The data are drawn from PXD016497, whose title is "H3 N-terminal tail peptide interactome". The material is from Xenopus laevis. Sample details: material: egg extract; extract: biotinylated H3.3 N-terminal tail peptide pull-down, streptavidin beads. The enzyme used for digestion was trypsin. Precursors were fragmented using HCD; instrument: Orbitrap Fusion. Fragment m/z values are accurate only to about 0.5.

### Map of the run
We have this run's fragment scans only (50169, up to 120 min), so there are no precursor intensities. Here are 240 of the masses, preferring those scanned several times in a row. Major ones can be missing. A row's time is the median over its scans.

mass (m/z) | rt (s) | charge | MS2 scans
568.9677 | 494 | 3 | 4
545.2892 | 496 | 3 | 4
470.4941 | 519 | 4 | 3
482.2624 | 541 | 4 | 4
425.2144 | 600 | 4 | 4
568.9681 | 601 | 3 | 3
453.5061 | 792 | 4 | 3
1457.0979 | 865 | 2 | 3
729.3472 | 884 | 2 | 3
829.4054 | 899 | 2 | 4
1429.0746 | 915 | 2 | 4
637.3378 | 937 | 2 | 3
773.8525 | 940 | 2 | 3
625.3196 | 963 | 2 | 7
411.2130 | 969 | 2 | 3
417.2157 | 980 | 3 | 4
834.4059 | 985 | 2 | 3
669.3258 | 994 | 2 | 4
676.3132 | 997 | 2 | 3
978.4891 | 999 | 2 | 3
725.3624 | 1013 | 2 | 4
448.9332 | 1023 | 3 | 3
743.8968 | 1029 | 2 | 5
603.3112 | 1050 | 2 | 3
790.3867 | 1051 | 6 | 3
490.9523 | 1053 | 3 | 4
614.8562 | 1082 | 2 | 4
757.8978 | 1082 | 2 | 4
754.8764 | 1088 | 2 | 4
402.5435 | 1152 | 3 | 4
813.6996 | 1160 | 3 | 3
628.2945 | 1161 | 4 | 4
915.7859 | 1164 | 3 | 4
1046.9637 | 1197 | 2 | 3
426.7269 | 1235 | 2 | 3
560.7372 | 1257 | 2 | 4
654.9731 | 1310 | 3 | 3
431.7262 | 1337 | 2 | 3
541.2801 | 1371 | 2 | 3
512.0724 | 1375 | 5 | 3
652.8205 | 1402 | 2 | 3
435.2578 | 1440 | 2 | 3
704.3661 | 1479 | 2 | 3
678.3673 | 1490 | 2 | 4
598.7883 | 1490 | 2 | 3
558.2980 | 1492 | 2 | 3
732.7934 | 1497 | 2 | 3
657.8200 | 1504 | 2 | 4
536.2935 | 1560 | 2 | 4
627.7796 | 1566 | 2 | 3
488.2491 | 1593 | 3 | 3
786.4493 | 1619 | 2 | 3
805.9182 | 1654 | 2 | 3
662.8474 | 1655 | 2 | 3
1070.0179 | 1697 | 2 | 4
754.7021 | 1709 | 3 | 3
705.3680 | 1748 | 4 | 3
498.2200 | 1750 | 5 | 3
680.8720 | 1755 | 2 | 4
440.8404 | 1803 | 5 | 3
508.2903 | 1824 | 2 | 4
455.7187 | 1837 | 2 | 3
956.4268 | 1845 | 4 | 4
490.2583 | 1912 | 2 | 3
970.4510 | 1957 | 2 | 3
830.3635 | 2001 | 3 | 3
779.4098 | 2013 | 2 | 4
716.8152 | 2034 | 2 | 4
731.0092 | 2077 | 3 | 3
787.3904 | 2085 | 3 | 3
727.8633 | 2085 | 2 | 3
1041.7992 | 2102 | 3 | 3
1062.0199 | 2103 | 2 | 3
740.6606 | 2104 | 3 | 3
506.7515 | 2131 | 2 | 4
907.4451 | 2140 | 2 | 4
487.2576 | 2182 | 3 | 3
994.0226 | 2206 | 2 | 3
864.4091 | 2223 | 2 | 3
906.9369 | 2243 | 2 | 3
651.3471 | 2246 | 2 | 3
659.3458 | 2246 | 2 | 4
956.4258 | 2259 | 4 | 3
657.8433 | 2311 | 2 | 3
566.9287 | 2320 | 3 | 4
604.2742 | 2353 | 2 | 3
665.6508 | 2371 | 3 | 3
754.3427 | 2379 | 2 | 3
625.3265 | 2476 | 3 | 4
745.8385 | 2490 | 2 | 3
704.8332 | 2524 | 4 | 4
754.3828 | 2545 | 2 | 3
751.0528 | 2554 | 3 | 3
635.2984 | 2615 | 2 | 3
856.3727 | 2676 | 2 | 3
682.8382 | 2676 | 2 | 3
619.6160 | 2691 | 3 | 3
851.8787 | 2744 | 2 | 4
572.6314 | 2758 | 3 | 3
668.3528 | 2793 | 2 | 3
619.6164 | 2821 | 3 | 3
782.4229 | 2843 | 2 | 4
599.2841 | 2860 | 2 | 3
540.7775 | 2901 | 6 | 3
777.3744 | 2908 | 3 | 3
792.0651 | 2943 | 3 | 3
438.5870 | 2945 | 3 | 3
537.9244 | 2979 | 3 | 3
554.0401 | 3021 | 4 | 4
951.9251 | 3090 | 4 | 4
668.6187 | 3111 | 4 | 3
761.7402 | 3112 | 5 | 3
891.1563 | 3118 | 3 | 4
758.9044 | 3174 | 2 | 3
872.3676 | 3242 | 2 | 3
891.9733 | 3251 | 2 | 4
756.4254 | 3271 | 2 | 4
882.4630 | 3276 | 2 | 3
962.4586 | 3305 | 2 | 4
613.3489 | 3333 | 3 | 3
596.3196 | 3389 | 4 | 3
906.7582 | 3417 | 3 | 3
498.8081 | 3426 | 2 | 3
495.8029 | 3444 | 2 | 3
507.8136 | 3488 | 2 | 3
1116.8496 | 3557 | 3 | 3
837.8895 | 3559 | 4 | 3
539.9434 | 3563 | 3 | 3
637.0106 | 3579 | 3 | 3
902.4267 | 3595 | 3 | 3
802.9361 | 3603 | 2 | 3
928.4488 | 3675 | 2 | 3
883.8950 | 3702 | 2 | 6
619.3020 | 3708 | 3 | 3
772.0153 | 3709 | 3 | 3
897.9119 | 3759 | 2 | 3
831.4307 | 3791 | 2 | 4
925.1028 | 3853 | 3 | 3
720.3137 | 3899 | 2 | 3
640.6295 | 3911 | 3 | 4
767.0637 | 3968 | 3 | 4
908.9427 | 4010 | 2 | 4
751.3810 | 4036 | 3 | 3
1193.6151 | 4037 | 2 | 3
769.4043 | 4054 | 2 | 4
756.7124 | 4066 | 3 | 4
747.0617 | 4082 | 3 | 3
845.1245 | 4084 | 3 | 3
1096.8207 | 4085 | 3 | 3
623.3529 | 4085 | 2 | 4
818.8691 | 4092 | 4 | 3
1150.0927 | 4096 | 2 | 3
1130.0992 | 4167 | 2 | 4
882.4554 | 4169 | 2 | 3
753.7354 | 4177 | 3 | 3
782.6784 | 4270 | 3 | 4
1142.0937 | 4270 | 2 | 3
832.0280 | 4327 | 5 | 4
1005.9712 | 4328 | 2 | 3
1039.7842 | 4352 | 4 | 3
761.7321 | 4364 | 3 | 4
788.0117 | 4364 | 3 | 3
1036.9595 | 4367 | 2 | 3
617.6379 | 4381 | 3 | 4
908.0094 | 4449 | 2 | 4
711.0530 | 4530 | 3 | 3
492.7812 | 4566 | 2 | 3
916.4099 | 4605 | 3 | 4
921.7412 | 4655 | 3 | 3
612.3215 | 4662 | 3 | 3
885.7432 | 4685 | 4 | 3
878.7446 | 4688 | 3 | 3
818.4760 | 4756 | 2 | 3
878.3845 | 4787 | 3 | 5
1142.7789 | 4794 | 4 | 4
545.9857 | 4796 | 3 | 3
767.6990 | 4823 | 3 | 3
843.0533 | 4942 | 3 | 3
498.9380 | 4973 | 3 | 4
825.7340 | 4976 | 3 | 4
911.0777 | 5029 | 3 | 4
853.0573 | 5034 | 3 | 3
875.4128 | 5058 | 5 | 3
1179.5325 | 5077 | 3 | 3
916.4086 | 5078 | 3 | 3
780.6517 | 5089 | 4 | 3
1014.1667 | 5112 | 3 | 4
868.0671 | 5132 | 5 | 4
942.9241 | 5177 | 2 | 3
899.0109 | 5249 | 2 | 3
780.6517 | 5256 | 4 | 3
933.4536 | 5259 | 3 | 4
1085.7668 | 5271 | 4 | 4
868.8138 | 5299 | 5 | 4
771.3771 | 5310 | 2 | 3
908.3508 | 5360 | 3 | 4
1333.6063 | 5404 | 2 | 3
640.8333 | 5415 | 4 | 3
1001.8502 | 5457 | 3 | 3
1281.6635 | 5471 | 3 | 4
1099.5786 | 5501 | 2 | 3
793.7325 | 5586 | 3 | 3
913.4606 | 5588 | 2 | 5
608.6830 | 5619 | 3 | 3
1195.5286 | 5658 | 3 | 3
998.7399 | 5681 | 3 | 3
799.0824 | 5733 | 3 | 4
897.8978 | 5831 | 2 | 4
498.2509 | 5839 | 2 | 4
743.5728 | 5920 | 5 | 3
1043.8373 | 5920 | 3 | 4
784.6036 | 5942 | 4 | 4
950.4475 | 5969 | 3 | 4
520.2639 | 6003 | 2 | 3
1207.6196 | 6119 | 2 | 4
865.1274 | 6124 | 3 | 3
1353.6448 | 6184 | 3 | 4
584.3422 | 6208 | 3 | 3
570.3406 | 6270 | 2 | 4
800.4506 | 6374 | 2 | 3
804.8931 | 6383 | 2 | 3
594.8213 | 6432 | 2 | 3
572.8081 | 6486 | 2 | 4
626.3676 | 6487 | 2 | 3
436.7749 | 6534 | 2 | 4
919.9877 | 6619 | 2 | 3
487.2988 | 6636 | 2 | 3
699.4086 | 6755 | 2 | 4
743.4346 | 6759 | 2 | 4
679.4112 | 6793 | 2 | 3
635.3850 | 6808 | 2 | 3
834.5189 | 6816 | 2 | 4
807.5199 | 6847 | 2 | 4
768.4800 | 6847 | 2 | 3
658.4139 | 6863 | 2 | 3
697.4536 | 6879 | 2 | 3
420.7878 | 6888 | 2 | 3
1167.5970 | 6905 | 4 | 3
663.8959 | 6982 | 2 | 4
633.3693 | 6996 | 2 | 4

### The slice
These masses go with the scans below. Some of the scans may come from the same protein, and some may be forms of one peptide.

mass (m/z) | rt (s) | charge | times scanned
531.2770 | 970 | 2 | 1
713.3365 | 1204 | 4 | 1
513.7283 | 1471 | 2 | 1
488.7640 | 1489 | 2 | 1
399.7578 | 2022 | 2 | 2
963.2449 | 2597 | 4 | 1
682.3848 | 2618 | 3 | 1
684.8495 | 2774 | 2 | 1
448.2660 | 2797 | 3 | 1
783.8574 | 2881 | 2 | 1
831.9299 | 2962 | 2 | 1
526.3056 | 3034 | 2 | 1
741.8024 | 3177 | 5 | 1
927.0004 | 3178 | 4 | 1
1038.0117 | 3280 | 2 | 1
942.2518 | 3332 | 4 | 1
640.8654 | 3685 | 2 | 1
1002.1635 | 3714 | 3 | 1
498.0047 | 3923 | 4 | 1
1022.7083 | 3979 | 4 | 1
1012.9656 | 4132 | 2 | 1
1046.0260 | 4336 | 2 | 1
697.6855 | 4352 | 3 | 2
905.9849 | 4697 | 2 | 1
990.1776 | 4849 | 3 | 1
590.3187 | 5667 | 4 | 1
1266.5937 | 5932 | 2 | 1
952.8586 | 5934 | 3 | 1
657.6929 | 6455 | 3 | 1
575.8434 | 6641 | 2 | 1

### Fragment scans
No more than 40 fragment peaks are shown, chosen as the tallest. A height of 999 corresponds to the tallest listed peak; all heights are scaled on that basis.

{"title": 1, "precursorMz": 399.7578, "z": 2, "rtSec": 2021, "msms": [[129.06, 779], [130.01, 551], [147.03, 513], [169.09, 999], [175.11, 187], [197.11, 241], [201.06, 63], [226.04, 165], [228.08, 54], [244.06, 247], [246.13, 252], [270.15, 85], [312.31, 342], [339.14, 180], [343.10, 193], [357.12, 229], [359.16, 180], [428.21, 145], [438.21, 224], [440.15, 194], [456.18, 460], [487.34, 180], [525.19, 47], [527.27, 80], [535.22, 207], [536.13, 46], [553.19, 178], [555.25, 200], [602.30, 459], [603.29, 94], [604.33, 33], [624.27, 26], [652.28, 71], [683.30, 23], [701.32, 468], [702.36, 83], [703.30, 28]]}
Peak identities: y1 147.03 | y2 246.13 | y3 359.16 | y4 487.34 | y4 2+ 244.06 | y5 602.30 | y6 701.32 | b2 197.11 | b4 440.15 | b5 553.19 | b6 652.28 | y1-H2O 129.06 | y2-H2O 228.08 | y6-H2O 683.30 | b5-H2O 535.22 | a2 169.09 | a5 525.19 | a6 624.27 | y5 13C 603.29 | y6 13C 702.36
Candidate: PVDKLVK, 99%
Source protein: Microtubule-associated protein RP/EB family member 1 (mapre1.S, Q8UW77)

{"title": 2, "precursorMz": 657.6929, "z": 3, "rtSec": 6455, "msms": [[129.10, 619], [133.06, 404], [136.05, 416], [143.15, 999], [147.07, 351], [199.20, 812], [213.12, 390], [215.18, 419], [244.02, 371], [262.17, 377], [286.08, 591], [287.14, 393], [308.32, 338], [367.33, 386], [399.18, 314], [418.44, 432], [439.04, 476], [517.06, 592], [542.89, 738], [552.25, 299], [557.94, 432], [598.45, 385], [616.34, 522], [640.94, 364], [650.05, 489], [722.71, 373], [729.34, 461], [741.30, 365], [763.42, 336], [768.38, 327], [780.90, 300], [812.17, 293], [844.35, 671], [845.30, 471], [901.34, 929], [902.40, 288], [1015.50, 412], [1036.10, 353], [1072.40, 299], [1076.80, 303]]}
Peak identities: y1 147.07 | y5 616.34 | b3 286.08 | b4 399.18 | y1-H2O 129.10 | a2 143.15 | b7 or y6 729.34 | b8 or y7 844.35 | y8 or y16 2+ 901.34
Candidate: AVDLSKDDLLGDLLQDLK, 90%
Source protein: DNA polymerase alpha catalytic subunit (pola1, Q9DE46)

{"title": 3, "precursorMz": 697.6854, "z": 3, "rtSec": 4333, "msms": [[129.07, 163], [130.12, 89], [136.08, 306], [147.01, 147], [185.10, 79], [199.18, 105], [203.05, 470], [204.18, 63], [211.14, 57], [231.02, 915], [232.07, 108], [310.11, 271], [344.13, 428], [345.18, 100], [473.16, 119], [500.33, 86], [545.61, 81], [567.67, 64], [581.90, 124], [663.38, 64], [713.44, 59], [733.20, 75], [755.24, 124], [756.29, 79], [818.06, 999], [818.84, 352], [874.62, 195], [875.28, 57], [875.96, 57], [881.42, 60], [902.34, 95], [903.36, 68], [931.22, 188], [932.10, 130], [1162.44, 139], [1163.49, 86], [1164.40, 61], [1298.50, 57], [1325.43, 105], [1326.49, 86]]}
Peak identities: y1 147.01 | y2 310.11 | y3 473.16 | y5 733.20 | y13 2+ 818.06 | y13 3+ 545.61 | y14 2+ 874.62 | y15 2+ 931.22 | b2 231.02 | b3 344.13 | y1-H2O 129.07 | a2 203.05 | immonium Y 136.08
Candidate: TELLPLSGREDFPYYYK, 90%
Source protein: Zona pellucida sperm-binding protein 4 (LOC108707913, A0A1L8HCZ2)

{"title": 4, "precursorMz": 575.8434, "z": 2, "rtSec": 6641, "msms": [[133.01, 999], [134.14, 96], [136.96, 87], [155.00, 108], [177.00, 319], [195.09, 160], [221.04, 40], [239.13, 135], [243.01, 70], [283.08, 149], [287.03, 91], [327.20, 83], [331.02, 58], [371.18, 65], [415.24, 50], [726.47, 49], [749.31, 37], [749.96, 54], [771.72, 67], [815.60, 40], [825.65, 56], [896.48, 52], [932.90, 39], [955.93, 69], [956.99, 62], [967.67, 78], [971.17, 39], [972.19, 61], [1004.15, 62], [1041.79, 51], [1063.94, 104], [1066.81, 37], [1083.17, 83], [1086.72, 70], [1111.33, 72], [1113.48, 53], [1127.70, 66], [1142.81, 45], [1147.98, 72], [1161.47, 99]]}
Peak identities: none made
Candidate: none found

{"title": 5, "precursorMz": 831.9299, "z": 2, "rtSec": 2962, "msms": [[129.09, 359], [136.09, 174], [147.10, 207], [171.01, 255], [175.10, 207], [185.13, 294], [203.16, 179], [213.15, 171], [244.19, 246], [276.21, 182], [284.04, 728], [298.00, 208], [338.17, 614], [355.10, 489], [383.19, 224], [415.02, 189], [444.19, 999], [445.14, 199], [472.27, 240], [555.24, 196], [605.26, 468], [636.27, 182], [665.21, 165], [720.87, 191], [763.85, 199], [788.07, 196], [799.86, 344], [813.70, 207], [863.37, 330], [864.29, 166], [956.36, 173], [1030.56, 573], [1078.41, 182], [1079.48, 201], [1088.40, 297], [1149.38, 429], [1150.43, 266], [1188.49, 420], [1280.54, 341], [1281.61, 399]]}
Peak identities: y1 147.10 | y2 276.21 | y4 444.19 | y7 863.37 | y9 1078.41 | y10 1149.38 | y11 1280.54 | b2 171.01 | b3 284.04 | b4 383.19 | y1-H2O 129.09 | y5-NH3 555.24 | immonium Y 136.09 | y4 13C 445.14 | y7 13C 864.29 | y10 13C 1150.43
Candidate: GILVMASQYQQPAEK, 99%
Source protein: a variant or close relative of Adenylyl cyclase-associated protein 1 (cap1.L, Q6DE60)

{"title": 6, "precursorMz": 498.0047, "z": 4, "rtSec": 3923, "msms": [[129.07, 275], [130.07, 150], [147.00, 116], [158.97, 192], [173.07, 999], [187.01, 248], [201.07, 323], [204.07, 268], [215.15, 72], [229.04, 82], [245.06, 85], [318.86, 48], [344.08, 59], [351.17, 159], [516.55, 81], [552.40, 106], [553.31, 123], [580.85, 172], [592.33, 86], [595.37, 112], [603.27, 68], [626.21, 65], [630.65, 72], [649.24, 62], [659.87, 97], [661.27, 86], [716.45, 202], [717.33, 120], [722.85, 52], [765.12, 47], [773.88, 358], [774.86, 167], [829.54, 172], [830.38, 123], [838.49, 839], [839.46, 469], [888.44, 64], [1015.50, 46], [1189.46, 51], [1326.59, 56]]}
Peak identities: y1 147.00 | y2 204.07 | y3 351.17 | y5 661.27 | y9 1189.46 | y9 2+ 595.37 | y10 2+ 659.87 | y11 2+ 716.45 | y12 2+ 773.88 | y12 3+ 516.55 | y13 2+ 838.49 | y14 3+ 592.33 | y15 3+ 626.21 | b2 215.15 | y1-H2O 129.07 | y13-H2O 2+ 829.54 | a2 or y2-NH3 187.01
Candidate: ITVEDLEKERDFYFGK, 99%
Source protein: Microtubule-associated protein RP/EB family member 1 (mapre1.S, Q8UW77)

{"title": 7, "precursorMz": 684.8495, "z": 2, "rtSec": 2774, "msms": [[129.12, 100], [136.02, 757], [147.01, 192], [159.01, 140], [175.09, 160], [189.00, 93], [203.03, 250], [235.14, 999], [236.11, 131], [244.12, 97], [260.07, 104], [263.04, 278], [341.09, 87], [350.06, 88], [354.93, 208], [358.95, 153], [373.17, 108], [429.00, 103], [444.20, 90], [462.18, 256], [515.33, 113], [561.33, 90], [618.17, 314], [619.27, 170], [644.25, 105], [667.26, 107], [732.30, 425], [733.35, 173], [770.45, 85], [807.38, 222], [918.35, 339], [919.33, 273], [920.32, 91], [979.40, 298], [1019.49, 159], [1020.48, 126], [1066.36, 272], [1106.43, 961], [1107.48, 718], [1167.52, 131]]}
Peak identities: y1 175.09 | y4 462.18 | y5 561.33 | y6 618.17 | y7 732.30 | y8 918.35 | y9 1019.49 | y10 1106.43 | b2 263.04 | b3 350.06 | y2-H2O 244.12 | y4-H2O 444.20 | a2 235.14 | immonium W 159.01 | y7 13C 733.35 | y9 13C 1020.48
Candidate: YVSTWNGVSISR, 99%
Source protein: Zona pellucida sperm-binding protein 4 (LOC108707913, A0A1L8HCZ2)

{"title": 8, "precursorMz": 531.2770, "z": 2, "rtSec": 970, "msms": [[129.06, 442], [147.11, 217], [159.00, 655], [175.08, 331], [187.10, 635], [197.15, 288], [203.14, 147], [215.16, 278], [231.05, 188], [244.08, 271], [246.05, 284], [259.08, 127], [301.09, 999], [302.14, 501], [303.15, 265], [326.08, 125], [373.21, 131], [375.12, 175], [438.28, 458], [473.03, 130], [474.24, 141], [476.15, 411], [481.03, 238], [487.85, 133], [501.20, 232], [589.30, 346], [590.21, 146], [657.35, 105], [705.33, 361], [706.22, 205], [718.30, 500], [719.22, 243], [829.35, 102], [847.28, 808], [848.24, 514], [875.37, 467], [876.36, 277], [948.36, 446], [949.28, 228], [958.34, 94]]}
Peak identities: y1 175.08 | y2 246.05 | y3 375.12 | y4 476.15 | y5 589.30 | y6 718.30 | y7 847.28 | y8 948.36 | b2 215.16 | b4 473.03 | y7-H2O 829.35 | b2-H2O 197.15 | b3-H2O 326.08 | a2 187.10 | y5 13C 590.21 | y6 13C 719.22 | y7 13C 848.24 | y8 13C 949.28
Candidate: LTEELTEAR, 99%
Source protein: a variant or close relative of Eukaryotic Translation initiation factor 4 gamma 1 isoform X1 (eif4g1.L, A0A8J0V8H5)

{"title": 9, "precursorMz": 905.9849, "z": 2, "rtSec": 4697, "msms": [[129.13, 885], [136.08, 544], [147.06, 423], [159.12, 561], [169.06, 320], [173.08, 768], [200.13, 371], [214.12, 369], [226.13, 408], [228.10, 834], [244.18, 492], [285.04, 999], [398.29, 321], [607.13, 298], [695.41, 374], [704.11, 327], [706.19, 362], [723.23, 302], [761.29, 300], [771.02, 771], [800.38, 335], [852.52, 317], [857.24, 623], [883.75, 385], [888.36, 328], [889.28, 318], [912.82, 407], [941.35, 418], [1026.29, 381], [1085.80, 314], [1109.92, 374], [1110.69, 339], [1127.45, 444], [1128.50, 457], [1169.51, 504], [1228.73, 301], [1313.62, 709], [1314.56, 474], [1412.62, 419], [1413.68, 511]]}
Peak identities: y1 147.06 | y7 723.23 | y10 1026.29 | y11 1127.45 | y13 1313.62 | y14 1412.62 | b2 228.10 | b3 285.04 | b4 398.29 | a2 or y2-H2O 200.13 | y13 13C 1314.56
Candidate: NLGIVSVTSTDTGSLFAK at M+1, 90%
Source protein: tRNA (guanine(27)-N(2))-dimethyltransferase (trmt1l.S, A0A8J1N1V7)

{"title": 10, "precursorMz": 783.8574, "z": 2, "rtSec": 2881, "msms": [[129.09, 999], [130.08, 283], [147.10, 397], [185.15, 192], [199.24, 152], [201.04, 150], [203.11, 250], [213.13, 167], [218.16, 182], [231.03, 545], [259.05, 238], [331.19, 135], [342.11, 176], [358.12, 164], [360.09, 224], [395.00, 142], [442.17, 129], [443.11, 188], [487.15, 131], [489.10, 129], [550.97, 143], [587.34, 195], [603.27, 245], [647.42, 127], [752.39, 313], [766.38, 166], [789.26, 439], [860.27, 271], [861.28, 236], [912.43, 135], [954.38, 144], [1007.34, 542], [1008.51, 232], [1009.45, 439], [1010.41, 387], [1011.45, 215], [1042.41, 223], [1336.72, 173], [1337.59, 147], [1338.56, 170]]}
Peak identities: y1 147.10 | y5 603.27 | y6 789.26 | y6 2+ 395.00 | y7 860.27 | y8 1007.34 | y11 1336.72 | b2 231.03 | b3 360.09 | y1-H2O 129.09 | y3-NH3 358.12 | b2-H2O 213.13 | b3-H2O 342.11 | a2 203.11 | b4 or y4 489.10 | y8 13C 1008.51 | y11 13C 1337.59
Candidate: TEEEAFAWNNEVK, 99%
Source protein: Alpha-aminoadipic semialdehyde dehydrogenase (XELAEV_18007955mg, A0A974E241)

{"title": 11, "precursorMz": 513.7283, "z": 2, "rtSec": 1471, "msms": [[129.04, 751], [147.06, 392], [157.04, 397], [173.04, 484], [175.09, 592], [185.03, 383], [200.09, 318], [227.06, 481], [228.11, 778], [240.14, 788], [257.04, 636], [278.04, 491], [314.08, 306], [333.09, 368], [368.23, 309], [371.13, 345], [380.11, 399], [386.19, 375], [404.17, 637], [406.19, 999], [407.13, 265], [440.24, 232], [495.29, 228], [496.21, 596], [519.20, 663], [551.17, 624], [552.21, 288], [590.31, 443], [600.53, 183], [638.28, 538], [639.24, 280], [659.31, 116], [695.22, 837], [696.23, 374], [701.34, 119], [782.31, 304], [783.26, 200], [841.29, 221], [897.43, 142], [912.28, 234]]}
Peak identities: y1 175.09 | y3 333.09 | y4 404.17 | y5 551.17 | y6 638.28 | y7 695.22 | y8 782.31 | y9 897.43 | y1-H2O 157.04 | y9-H2O 2+ 440.24 | b2-H2O 227.06 | b3-H2O 314.08 | b4-H2O 371.13 | y5 13C 552.21 | y6 13C 639.24 | y7 13C 696.23 | y8 13C 783.26
Candidate: [+42.0106]-SDSGSFAASR, 99%
Source protein: DNA polymerase alpha catalytic subunit (pola1, Q9DE46)

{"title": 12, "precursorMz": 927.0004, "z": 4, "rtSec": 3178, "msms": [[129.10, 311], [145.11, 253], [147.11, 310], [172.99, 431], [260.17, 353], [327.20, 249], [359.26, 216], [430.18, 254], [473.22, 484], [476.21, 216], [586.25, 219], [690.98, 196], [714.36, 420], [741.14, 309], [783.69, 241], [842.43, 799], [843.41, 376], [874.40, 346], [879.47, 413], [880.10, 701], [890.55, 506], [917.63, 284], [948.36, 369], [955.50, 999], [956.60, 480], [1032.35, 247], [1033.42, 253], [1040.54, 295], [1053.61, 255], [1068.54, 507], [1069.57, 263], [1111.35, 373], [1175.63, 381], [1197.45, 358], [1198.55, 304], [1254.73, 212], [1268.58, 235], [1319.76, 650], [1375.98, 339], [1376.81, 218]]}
Peak identities: y1 147.11 | y2 260.17 | y3 359.26 | y4 473.22 | y5 586.25 | y6 714.36 | y7 842.43 | y8 955.50 | y9 1068.54 | y10 1197.45 | y11 1268.58 | y25 2+ 1319.76 | b2 172.99 | b14 2+ 690.98 | b22 2+ 1053.61 | b23 2+ 1111.35 | b23 3+ 741.14 | b24 2+ 1175.63 | b26 2+ 1254.73 | b28 3+ 917.63 | b31 3+ 1040.54 | y1-H2O 129.10 | a2 145.11 | y25 3+ or b27 3+ 880.10 | b28 2+ or y26 2+ 1375.98 | y7 13C 843.41 | y8 13C 956.60 | y9 13C 1069.57 | y10 13C 1198.55
Candidate: TAVSNKPAQGIGKKPATVGNGEDESAELIQQINVLK, 90%
Source protein: Microtubule-associated protein RP/EB family member 1 (mapre1.S, Q8UW77)

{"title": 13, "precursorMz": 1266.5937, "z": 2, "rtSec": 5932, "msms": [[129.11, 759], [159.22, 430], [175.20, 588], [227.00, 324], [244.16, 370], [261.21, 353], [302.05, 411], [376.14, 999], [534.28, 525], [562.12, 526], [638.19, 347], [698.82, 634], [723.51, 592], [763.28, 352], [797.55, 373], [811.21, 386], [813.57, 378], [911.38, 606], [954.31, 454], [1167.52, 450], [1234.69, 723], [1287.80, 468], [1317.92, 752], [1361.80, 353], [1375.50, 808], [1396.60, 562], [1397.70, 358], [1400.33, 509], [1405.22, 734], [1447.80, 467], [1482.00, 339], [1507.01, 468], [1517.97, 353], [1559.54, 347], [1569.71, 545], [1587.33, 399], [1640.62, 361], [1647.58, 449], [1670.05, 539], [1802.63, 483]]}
Peak identities: y1 175.20 | y6 723.51 | y8 911.38 | y10 1167.52 | y12 1396.60 | y12 2+ 698.82 | b2 261.21 | b3 376.14 | b4 562.12 | a4 534.28 | immonium W 159.22 | y12 13C 1397.70
Candidate: IFDWIEANFNDQQTSSNTFVR, 90%
Source protein: a variant or close relative of Eukaryotic Translation initiation factor 4 gamma 1 isoform X1 (eif4g1.L, A0A8J0V8H5)

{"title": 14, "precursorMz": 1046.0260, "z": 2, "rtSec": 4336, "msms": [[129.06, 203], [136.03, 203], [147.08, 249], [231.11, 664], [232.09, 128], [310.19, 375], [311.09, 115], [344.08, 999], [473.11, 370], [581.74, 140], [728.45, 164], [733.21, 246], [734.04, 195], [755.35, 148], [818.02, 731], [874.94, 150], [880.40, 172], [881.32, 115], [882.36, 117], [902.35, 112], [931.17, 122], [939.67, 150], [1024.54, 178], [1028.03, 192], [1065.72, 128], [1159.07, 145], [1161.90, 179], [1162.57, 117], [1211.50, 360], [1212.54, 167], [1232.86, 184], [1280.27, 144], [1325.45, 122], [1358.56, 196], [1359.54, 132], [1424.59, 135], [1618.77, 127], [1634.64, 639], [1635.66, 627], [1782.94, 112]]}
Same neutral mass as scan 3, in a different charge state and at about the same time. Recurring here: that scan's b2, b3, y1, y2, y3, y5, y13 2+ and y15 2+.
Peak identities: y1 147.08 | y2 310.19 | y3 473.11 | y5 733.21 | y6 880.40 | y11 1424.59 | y13 1634.64 | y13 2+ 818.02 | y15 2+ 931.17 | b2 231.11 | b3 344.08 | b11 1211.50 | b12 1358.56 | b13 2+ 728.45 | b14 1618.77 | y1-H2O 129.06 | immonium Y 136.03 | y6 13C 881.32 | b11 13C 1212.54 | b12 13C 1359.54 | y13 13C 1635.66
Candidate: TELLPLSGREDFPYYYK, 99%
Source protein: Zona pellucida sperm-binding protein 4 (LOC108707913, A0A1L8HCZ2)

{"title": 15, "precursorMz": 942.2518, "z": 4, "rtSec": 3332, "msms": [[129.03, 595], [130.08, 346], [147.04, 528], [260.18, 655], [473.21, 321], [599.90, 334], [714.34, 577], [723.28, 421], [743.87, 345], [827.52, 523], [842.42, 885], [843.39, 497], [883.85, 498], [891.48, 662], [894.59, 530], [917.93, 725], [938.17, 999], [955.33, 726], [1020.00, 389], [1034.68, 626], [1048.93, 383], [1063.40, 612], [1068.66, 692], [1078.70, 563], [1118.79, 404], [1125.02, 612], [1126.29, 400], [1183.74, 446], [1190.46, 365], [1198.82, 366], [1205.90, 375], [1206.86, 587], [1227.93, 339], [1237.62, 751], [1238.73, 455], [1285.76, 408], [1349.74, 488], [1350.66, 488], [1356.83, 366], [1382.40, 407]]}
Peak identities: y1 147.04 | y2 260.18 | y4 473.21 | y6 714.34 | y7 842.42 | y9 1068.66 | y23 2+ 1227.93 | b22 3+ 723.28 | b24 2+ 1205.90 | b27 2+ 1349.74 | y1-H2O 129.03 | y7 13C 843.39
Candidate: TTVSNKPAQGISKKPATVGN[+0.9840]GEDESAELIQQINVLK, 40%; TTVSN[+0.9840]KPAQGISKKPATVGNGEDESAELIQQINVLK, 5%
The peaks do not settle the modification site.
Source protein: a variant or close relative of Microtubule-associated protein RP/EB family member 1 (mapre1.S, Q8UW77), if the peptide is right

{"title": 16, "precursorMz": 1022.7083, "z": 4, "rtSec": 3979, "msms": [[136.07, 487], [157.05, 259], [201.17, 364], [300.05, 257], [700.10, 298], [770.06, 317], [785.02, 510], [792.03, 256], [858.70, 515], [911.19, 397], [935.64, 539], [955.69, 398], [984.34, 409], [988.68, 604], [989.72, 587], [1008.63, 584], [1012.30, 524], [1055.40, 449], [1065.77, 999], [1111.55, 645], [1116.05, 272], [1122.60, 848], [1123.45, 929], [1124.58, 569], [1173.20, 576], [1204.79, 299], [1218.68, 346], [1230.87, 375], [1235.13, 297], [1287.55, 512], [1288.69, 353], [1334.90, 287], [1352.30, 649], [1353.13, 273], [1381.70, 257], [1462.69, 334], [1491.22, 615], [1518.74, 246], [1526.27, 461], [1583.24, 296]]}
Peak identities: y15 2+ 785.02 | y16 2+ 858.70 | y19 2+ 1008.63 | y21 2+ 1123.45 | y22 2+ 1173.20 | y23 2+ 1230.87 | y25 2+ 1352.30 | y27 2+ 1462.69 | y28 2+ 1491.22 | y30 2+ 1583.24 | b22 2+ 1122.60 | y1-H2O 157.05 | b3-NH3 300.05 | b21 2+ or y20 2+ 1065.77 | immonium Y 136.07
Candidate: SNDGSYSLVLAGGYEDDVDN[+0.9840]GNEFTYTGSGGRDLSGNKR, 70%
Source protein: E3 ubiquitin-protein ligase UHRF1 (uhrf1, B6CHA3), if the peptide is right

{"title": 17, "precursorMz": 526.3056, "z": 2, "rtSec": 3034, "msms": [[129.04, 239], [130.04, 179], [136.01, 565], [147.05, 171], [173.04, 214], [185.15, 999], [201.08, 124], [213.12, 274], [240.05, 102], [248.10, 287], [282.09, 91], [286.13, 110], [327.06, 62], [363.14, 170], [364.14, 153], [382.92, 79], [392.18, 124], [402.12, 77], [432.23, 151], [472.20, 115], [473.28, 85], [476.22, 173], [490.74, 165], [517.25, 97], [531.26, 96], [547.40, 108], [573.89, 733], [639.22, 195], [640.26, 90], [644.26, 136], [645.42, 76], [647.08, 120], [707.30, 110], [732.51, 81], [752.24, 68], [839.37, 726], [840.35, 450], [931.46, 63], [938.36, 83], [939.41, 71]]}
Peak identities: y1 147.05 | y2 248.10 | y3 363.14 | y4 476.22 | y5 639.22 | y6 752.24 | y7 839.37 | y8 938.36 | b2 213.12 | y1-H2O 129.04 | b3-H2O 282.09 | a2 185.15 | p-H2O 2+ 517.25 | immonium Y 136.01 | y5 13C 640.26 | y7 13C 840.35
Candidate: LVSLYLDTK, 99%
Source protein: PCI domain-containing protein (XELAEV_18046070mg, A0A974BSZ1)

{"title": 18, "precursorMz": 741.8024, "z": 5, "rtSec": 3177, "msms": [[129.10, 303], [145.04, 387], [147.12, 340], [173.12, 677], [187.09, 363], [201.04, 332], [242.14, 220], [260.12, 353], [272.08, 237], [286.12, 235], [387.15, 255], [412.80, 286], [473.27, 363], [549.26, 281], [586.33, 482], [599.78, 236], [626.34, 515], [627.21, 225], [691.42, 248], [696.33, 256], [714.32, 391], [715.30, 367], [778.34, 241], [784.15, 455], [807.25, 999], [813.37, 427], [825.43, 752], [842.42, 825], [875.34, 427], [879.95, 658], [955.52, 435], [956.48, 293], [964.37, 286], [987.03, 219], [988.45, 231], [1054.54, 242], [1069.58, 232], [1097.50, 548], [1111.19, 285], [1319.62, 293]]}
The same neutral mass as scan 12, at another charge and at about the same time. The peaks in common include scan 12's b23 2+, y1, y2, y4, y5, y6, y7 and y8.
Peak identities: y1 147.12 | y2 260.12 | y4 473.27 | y5 586.33 | y6 714.32 | y7 842.42 | y8 955.52 | y10 2+ 599.78 | b2 173.12 | b3 272.08 | b18 2+ 875.34 | b23 2+ 1111.19 | b24 3+ 784.15 | b25 3+ 813.37 | y1-H2O 129.10 | y2-H2O 242.14 | y6-H2O 696.33 | a2 145.04 | b24-H2O 3+ or b24-NH3 3+ 778.34 | b17 2+ or y7-NH3 825.43 | y25 2+ or b27 2+ 1319.62 | y8 13C 956.48
Candidate: TAVSNKPAQGIGKKPATVGNGEDESAELIQQINVLK, 90%
Source protein: Microtubule-associated protein RP/EB family member 1 (mapre1.S, Q8UW77)

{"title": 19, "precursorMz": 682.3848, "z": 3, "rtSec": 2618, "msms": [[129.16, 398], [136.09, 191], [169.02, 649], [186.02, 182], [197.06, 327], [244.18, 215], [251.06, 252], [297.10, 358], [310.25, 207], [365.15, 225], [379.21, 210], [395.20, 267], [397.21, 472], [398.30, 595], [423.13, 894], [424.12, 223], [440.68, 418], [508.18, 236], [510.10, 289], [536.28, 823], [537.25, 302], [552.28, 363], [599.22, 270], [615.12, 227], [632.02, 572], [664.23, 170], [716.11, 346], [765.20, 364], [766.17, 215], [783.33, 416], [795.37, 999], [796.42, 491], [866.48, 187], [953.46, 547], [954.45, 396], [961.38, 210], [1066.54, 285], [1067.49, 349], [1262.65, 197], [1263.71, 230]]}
Peak identities: y2 244.18 | y5 599.22 | y7 795.37 | y7 2+ 398.30 | y8 866.48 | y9 953.46 | y10 1066.54 | y12 1262.65 | y12 2+ 632.02 | y14 2+ 716.11 | b2 186.02 | b6 615.12 | b8 783.33 | b8-H2O 765.20 | b10-H2O 961.38 | b8-H2O 13C 766.17 | y7 13C 796.42 | y9 13C 954.45
Candidate: QGQETAPAPVLSAPVLNKPK, 90%
Source protein: Microtubule-associated protein RP/EB family member 1 (mapre1.S, Q8UW77)

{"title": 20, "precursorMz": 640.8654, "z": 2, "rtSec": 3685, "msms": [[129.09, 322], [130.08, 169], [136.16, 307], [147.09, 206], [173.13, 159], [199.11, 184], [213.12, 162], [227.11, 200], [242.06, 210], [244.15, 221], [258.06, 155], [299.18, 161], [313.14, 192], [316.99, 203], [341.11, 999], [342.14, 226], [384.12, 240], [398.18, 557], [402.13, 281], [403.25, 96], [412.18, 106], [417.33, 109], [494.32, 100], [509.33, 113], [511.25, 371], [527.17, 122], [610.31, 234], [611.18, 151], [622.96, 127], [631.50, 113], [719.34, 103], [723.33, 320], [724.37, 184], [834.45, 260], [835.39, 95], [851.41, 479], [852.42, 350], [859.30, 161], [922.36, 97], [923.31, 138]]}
Peak identities: y1 147.09 | y2 244.15 | y3 341.11 | y4 398.18 | y5 511.25 | y6 610.31 | y7 723.33 | y8 851.41 | b4 316.99 | y1-H2O 129.09 | y2-NH3 227.11 | y5-NH3 494.32 | y8-NH3 834.45 | b3-H2O 242.06 | b5-H2O 412.18 | b10-H2O 922.36 | b10-NH3 923.31 | a5 402.13 | y7 13C 724.37 | y8-NH3 13C 835.39
Candidate: GSDGIQLVLGPPK, 99%
Source protein: Eukaryotic translation initiation factor 2A (eif2a, Q7ZY11)

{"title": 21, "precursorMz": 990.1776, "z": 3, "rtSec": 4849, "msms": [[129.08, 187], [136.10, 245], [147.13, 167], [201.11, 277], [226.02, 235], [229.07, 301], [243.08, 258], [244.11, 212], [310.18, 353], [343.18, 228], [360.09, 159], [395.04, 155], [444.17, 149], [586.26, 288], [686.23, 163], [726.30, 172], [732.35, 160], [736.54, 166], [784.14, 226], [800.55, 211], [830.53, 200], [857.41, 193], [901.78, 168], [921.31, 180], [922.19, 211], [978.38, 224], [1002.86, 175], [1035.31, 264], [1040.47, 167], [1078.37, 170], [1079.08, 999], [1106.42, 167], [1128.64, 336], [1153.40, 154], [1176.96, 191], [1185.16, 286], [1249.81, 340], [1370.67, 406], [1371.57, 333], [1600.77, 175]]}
Peak identities: y1 147.13 | y2 310.18 | y4 586.26 | y8 1040.47 | y13 2+ 800.55 | y14 2+ 857.41 | y15 2+ 921.31 | y16 2+ 978.38 | y17 2+ 1035.31 | y18 2+ 1079.08 | y20 2+ 1185.16 | y21 2+ 1249.81 | y23 2+ 1370.67 | b2 229.07 | y1-H2O 129.08 | a2 201.11 | a6 686.23 | b3 or y5 2+ 343.18 | immonium Y 136.10
Candidate: VENQENVSNLEITDTELKQVVYIYK, 99%
Source protein: Adenylyl cyclase-associated protein 1 (cap1.L, Q6DE60)

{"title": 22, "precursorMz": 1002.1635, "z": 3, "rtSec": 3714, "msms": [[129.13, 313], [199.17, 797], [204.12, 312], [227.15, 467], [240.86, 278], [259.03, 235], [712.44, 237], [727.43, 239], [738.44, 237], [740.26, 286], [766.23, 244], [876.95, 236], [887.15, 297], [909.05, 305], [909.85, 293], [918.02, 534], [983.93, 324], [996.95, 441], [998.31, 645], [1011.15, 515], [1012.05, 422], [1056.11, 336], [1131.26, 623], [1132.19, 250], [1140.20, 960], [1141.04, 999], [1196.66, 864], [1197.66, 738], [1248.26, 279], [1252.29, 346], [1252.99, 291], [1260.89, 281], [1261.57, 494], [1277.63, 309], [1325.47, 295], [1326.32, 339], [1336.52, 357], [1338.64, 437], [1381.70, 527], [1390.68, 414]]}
Peak identities: y11 1336.52 | y15 2+ 918.02 | y17 2+ 1011.15 | y19 2+ 1140.20 | y20 2+ 1196.66 | y21 2+ 1260.89 | y22 2+ 1325.47 | b2 227.15 | b18 2+ 1056.11 | y1-H2O 129.13 | a2 199.17
Candidate: LLEEQIEEGEEQLKAQNEESREFVK, 90%
Source protein: PX domain-containing protein (XELAEV_18044348mg, A0A974BYJ3)

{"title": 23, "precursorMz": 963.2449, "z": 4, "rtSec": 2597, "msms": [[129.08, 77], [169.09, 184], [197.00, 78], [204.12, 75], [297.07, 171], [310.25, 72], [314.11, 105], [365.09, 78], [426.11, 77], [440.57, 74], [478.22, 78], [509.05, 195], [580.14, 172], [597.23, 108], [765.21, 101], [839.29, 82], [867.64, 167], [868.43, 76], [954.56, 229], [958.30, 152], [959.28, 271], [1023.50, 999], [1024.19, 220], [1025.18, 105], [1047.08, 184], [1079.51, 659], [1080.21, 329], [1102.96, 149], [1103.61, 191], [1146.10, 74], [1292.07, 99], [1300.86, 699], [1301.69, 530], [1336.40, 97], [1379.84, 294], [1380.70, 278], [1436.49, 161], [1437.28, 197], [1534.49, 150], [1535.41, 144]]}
Peak identities: y2 204.12 | y9 839.29 | y10 954.56 | y23 2+ 1146.10 | y26 2+ 1300.86 | y26 3+ 867.64 | y27 2+ 1336.40 | y28 2+ 1379.84 | y29 2+ 1436.49 | y31 2+ 1534.49 | y31 3+ 1023.50 | y32 3+ 1047.08 | y33 3+ 1079.51 | y34 3+ 1102.96 | b3 314.11 | b9 2+ 440.57 | y1-H2O 129.08 | y22-H2O 2+ 1080.21 | b2-NH3 169.09 | b3-NH3 297.07 | b4-NH3 426.11 | b6-H2O 597.23 | b8-H2O 765.21 | y26-H2O 2+ or y26-NH3 2+ 1292.07
Candidate: QGQETAPAPVLSAPVLNKPKKPLGSGNTDDSFAGGSEGK, 90%
Source protein: Microtubule-associated protein RP/EB family member 1 (mapre1.S, Q8UW77)

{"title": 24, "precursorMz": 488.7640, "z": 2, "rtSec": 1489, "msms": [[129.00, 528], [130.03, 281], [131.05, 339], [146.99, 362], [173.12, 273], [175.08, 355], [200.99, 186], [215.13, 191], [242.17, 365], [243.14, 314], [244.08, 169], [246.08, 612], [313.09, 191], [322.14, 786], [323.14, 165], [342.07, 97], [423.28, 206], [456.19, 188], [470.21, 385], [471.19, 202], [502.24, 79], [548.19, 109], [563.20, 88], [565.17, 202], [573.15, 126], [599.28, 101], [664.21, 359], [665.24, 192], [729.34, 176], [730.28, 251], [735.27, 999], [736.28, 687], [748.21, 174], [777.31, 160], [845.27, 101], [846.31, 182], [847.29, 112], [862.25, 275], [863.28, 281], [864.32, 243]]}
Peak identities: y1 175.08 | y2 322.14 | y4 565.17 | y5 664.21 | y6 735.27 | y7 863.28 | b2 242.17 | b3 313.09 | y4-NH3 548.19 | y7-NH3 846.31 | y7-H2O 2+ 423.28 | y5 13C 665.24 | y7-NH3 13C 847.29
Candidate: IQAVQDFR, 99%
Source protein: Adenylyl cyclase-associated protein 1 (cap1.L, Q6DE60)

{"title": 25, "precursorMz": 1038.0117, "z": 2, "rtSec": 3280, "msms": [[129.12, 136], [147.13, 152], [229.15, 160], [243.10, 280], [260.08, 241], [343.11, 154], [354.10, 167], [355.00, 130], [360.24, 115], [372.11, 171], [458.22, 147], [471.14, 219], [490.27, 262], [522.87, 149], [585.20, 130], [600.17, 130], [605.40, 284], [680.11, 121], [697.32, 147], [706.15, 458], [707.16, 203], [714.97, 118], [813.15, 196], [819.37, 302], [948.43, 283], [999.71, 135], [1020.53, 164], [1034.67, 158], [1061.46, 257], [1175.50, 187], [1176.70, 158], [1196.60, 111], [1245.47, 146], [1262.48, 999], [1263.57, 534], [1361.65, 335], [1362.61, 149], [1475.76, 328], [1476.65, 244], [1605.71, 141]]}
Peak identities: y1 147.13 | y2 260.08 | y4 490.27 | y5 605.40 | y6 706.15 | y7 819.37 | y8 948.43 | y9 1061.46 | y10 1175.50 | y11 1262.48 | y12 1361.65 | y13 1475.76 | b2 229.15 | b3 343.11 | b4 471.14 | b5 600.17 | b7 813.15 | y1-H2O 129.12 | y2-NH3 243.10 | y3-NH3 372.11 | y11-NH3 1245.47 | b6-NH3 697.32 | y6 13C 707.16 | y10 13C 1176.70 | y11 13C 1263.57 | y12 13C 1362.61 | y13 13C 1476.65
Candidate: VENQENVSNLEITDTELK, 99%
Source protein: Adenylyl cyclase-associated protein 1 (cap1.L, Q6DE60)

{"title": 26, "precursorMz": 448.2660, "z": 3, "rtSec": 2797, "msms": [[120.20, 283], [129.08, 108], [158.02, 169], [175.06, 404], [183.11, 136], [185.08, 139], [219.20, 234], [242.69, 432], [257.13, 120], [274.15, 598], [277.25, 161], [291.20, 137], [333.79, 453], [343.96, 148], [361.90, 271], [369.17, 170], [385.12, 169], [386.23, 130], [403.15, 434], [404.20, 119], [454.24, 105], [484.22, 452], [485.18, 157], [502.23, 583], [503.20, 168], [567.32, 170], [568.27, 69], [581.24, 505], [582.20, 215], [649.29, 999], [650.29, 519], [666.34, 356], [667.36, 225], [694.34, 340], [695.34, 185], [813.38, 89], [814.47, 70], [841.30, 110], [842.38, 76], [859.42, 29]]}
Peak identities: y1 175.06 | y2 274.15 | y3 403.15 | y4 502.23 | y5 649.29 | y7 859.42 | b3 369.17 | b4 484.22 | b4 2+ 242.69 | b5 581.24 | b5 2+ 291.20 | b6 694.34 | b7 841.30 | y1-NH3 158.02 | y2-NH3 257.13 | y3-H2O 385.12 | a2 or b3 2+ 185.08 | y3 13C 404.20 | y4 13C 503.20 | b5 13C 582.20 | y5 13C 650.29 | b6 13C 695.34
Candidate: VLRDPIFVEVR, 99%
Source protein: Zona pellucida sperm-binding protein 4 (LOC108707913, A0A1L8HCZ2)

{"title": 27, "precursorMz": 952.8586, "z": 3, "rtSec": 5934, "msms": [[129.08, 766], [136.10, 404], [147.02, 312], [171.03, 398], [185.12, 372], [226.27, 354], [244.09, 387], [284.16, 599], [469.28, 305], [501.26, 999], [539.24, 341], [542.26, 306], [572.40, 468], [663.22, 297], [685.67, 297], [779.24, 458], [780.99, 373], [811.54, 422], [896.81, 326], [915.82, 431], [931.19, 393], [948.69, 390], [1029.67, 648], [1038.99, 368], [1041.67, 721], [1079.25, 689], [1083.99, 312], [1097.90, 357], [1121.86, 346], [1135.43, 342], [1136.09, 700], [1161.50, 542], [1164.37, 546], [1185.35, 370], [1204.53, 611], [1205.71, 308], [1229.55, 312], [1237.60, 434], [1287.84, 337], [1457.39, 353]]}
Compared with scan 5, the neutral mass is about 1193.71 Da heavier. Shared peaks include that scan's b2, b3 and y1.
Peak identities: y1 147.02 | y5 501.26 | y6 572.40 | y7 685.67 | y13 2+ 663.22 | y16 2+ 811.54 | y22 2+ 1164.37 | y23 2+ 1237.60 | b2 171.03 | b3 284.16 | y1-H2O 129.08 | immonium Y 136.10
Candidate: GILVM[+15.9949]ASQYQQPAEKDLVAILAPLSGK, 90%
Source protein: a variant or close relative of Adenylyl cyclase-associated protein 1 (cap1.L, Q6DE60)

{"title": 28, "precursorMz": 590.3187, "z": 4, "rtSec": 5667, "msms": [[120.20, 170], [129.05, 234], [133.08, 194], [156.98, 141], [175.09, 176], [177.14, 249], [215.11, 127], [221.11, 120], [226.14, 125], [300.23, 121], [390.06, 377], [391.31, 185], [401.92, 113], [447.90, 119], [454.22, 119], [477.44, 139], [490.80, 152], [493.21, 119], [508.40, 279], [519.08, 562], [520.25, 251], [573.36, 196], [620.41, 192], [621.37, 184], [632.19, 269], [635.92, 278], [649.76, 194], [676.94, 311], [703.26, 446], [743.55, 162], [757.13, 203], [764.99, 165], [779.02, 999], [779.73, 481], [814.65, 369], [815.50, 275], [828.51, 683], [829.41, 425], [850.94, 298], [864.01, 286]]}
Peak identities: y1 175.09 | y3 390.06 | y4 519.08 | y5 632.19 | y6 703.26 | b2 215.11 | b5 2+ 300.23 | b10 2+ 620.41 | b11 2+ 676.94 | b13 2+ 779.02 | b14 2+ 828.51 | b15 2+ 864.01 | y1-H2O 156.98 | immonium F 120.20 | y4 13C 520.25
Candidate: VDDLRDRIQQLFGVALESQR, 99%
Source protein: E3 ubiquitin-protein ligase UHRF1 (uhrf1, B6CHA3)

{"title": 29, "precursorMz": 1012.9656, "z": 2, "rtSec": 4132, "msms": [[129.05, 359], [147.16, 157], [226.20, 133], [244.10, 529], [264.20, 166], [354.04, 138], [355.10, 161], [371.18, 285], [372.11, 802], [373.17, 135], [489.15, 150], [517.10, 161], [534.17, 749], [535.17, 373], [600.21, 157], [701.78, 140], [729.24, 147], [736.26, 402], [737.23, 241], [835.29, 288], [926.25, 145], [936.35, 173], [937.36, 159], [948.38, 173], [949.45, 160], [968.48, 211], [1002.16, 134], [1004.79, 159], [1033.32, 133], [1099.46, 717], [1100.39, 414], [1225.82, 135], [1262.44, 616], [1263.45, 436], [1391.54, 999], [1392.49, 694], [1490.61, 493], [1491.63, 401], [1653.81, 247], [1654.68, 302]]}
Peak identities: y3 371.18 | y4 534.17 | y6 736.26 | y7 835.29 | y8 936.35 | y9 1099.46 | y10 1262.44 | y11 1391.54 | y12 1490.61 | y13 1653.81 | b2 244.10 | b3 372.11 | b7 926.25 | b13 1654.68 | b2-H2O 226.20 | b3-NH3 355.10 | b4-H2O 517.10 | b3-H2O or y3-NH3 354.04 | p-NH3 2+ 1004.79 | b3 13C 373.17 | y6 13C 737.23 | y9 13C 1100.39 | y10 13C 1263.45 | y11 13C 1392.49
Candidate: DQQYVEYYTVSDYPVR, 99%
Source protein: Zona pellucida sperm-binding protein 4 (LOC108707913, A0A1L8HCZ2)

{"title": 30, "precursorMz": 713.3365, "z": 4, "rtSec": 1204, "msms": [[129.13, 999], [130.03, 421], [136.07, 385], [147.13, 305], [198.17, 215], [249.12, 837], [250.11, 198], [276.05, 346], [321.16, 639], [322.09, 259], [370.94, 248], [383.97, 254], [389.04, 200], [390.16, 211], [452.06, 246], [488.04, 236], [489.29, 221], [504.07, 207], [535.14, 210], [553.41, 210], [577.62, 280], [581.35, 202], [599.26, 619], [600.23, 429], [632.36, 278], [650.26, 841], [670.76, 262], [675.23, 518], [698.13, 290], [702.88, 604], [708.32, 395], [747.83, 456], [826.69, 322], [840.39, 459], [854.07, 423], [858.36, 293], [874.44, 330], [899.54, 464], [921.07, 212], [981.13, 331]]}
Peak identities: none made
Candidate: unknown

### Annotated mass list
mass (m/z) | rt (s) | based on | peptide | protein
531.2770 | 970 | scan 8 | LTEELTEAR | a variant or close relative of eif4g1.L
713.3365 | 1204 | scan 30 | unassigned | -
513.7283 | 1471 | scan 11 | [+42.0106]-SDSGSFAASR | pola1
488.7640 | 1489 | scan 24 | IQAVQDFR | cap1.L
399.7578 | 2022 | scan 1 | PVDKLVK | mapre1.S
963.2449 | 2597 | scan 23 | QGQETAPAPVLSAPVLNKPKKPLGSGNTDDSFAGGSEGK | mapre1.S
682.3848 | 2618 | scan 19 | QGQETAPAPVLSAPVLNKPK | mapre1.S
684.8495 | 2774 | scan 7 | YVSTWNGVSISR | Zona pellucida sperm-binding protein 4 (A0A1L8HCZ2)
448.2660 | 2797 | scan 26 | VLRDPIFVEVR | Zona pellucida sperm-binding protein 4 (A0A1L8HCZ2)
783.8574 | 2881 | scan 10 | TEEEAFAWNNEVK | Alpha-aminoadipic semialdehyde dehydrogenase (A0A974E241)
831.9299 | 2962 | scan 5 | GILVMASQYQQPAEK | a variant or close relative of cap1.L
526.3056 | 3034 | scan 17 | LVSLYLDTK | PCI domain-containing protein (A0A974BSZ1)
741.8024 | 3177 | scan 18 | TAVSNKPAQGIGKKPATVGNGEDESAELIQQINVLK | mapre1.S
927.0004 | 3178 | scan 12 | TAVSNKPAQGIGKKPATVGNGEDESAELIQQINVLK | mapre1.S
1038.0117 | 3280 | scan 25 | VENQENVSNLEITDTELK | cap1.L
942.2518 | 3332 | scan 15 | TTVSNKPAQGISKKPATVGN[+0.9840]GEDESAELIQQINVLK (only a guess) | a variant or close relative of mapre1.S, if the peptide is right
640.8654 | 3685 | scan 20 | GSDGIQLVLGPPK | eif2a
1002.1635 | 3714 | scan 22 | LLEEQIEEGEEQLKAQNEESREFVK | PX domain-containing protein (A0A974BYJ3)
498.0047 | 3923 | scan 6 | ITVEDLEKERDFYFGK | mapre1.S
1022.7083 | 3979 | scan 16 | SNDGSYSLVLAGGYEDDVDN[+0.9840]GNEFTYTGSGGRDLSGNKR (uncertain) | uhrf1, if the peptide is right
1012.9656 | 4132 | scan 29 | DQQYVEYYTVSDYPVR | Zona pellucida sperm-binding protein 4 (A0A1L8HCZ2)
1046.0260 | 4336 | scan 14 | TELLPLSGREDFPYYYK | Zona pellucida sperm-binding protein 4 (A0A1L8HCZ2)
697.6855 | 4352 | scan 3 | TELLPLSGREDFPYYYK | Zona pellucida sperm-binding protein 4 (A0A1L8HCZ2)
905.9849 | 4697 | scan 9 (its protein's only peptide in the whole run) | NLGIVSVTSTDTGSLFAK at M+1 | trmt1l.S (rests on one peptide)
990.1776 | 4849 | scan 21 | VENQENVSNLEITDTELKQVVYIYK | cap1.L
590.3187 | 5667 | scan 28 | VDDLRDRIQQLFGVALESQR | uhrf1
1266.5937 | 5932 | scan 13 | IFDWIEANFNDQQTSSNTFVR | a variant or close relative of eif4g1.L
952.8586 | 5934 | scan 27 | GILVM[+15.9949]ASQYQQPAEKDLVAILAPLSGK | a variant or close relative of cap1.L
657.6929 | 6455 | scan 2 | AVDLSKDDLLGDLLQDLK | pola1
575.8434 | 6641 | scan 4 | unassigned | -

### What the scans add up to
- Scans 1, 6, 12, 18, 19 and 23: 5 peptides of Microtubule-associated protein RP/EB family member 1 (mapre1.S, Q8UW77). These scans cover residues 92-98, 131-169 and 196-247 of its 295 residues. Scan 15 may belong here too.
- Scans 2 and 11: 2 peptides of DNA polymerase alpha catalytic subunit (pola1, Q9DE46). These scans cover residues 2-11 and 139-156 of its 1458 residues.
- Scans 3, 7, 14, 26 and 29: 4 peptides of Zona pellucida sperm-binding protein 4 (LOC108707913, A0A1L8HCZ2). These scans cover residues 294-305, 353-368, 370-380 and 426-442 of its 567 residues.
- Scans 5, 21, 24, 25 and 27: 5 peptides of Adenylyl cyclase-associated protein 1 (cap1.L, Q6DE60) or of its close relatives.
- Scans 8 and 13: 2 peptides of Eukaryotic Translation initiation factor 4 gamma 1 isoform X1 (eif4g1.L, A0A8J0V8H5) or of its close relatives.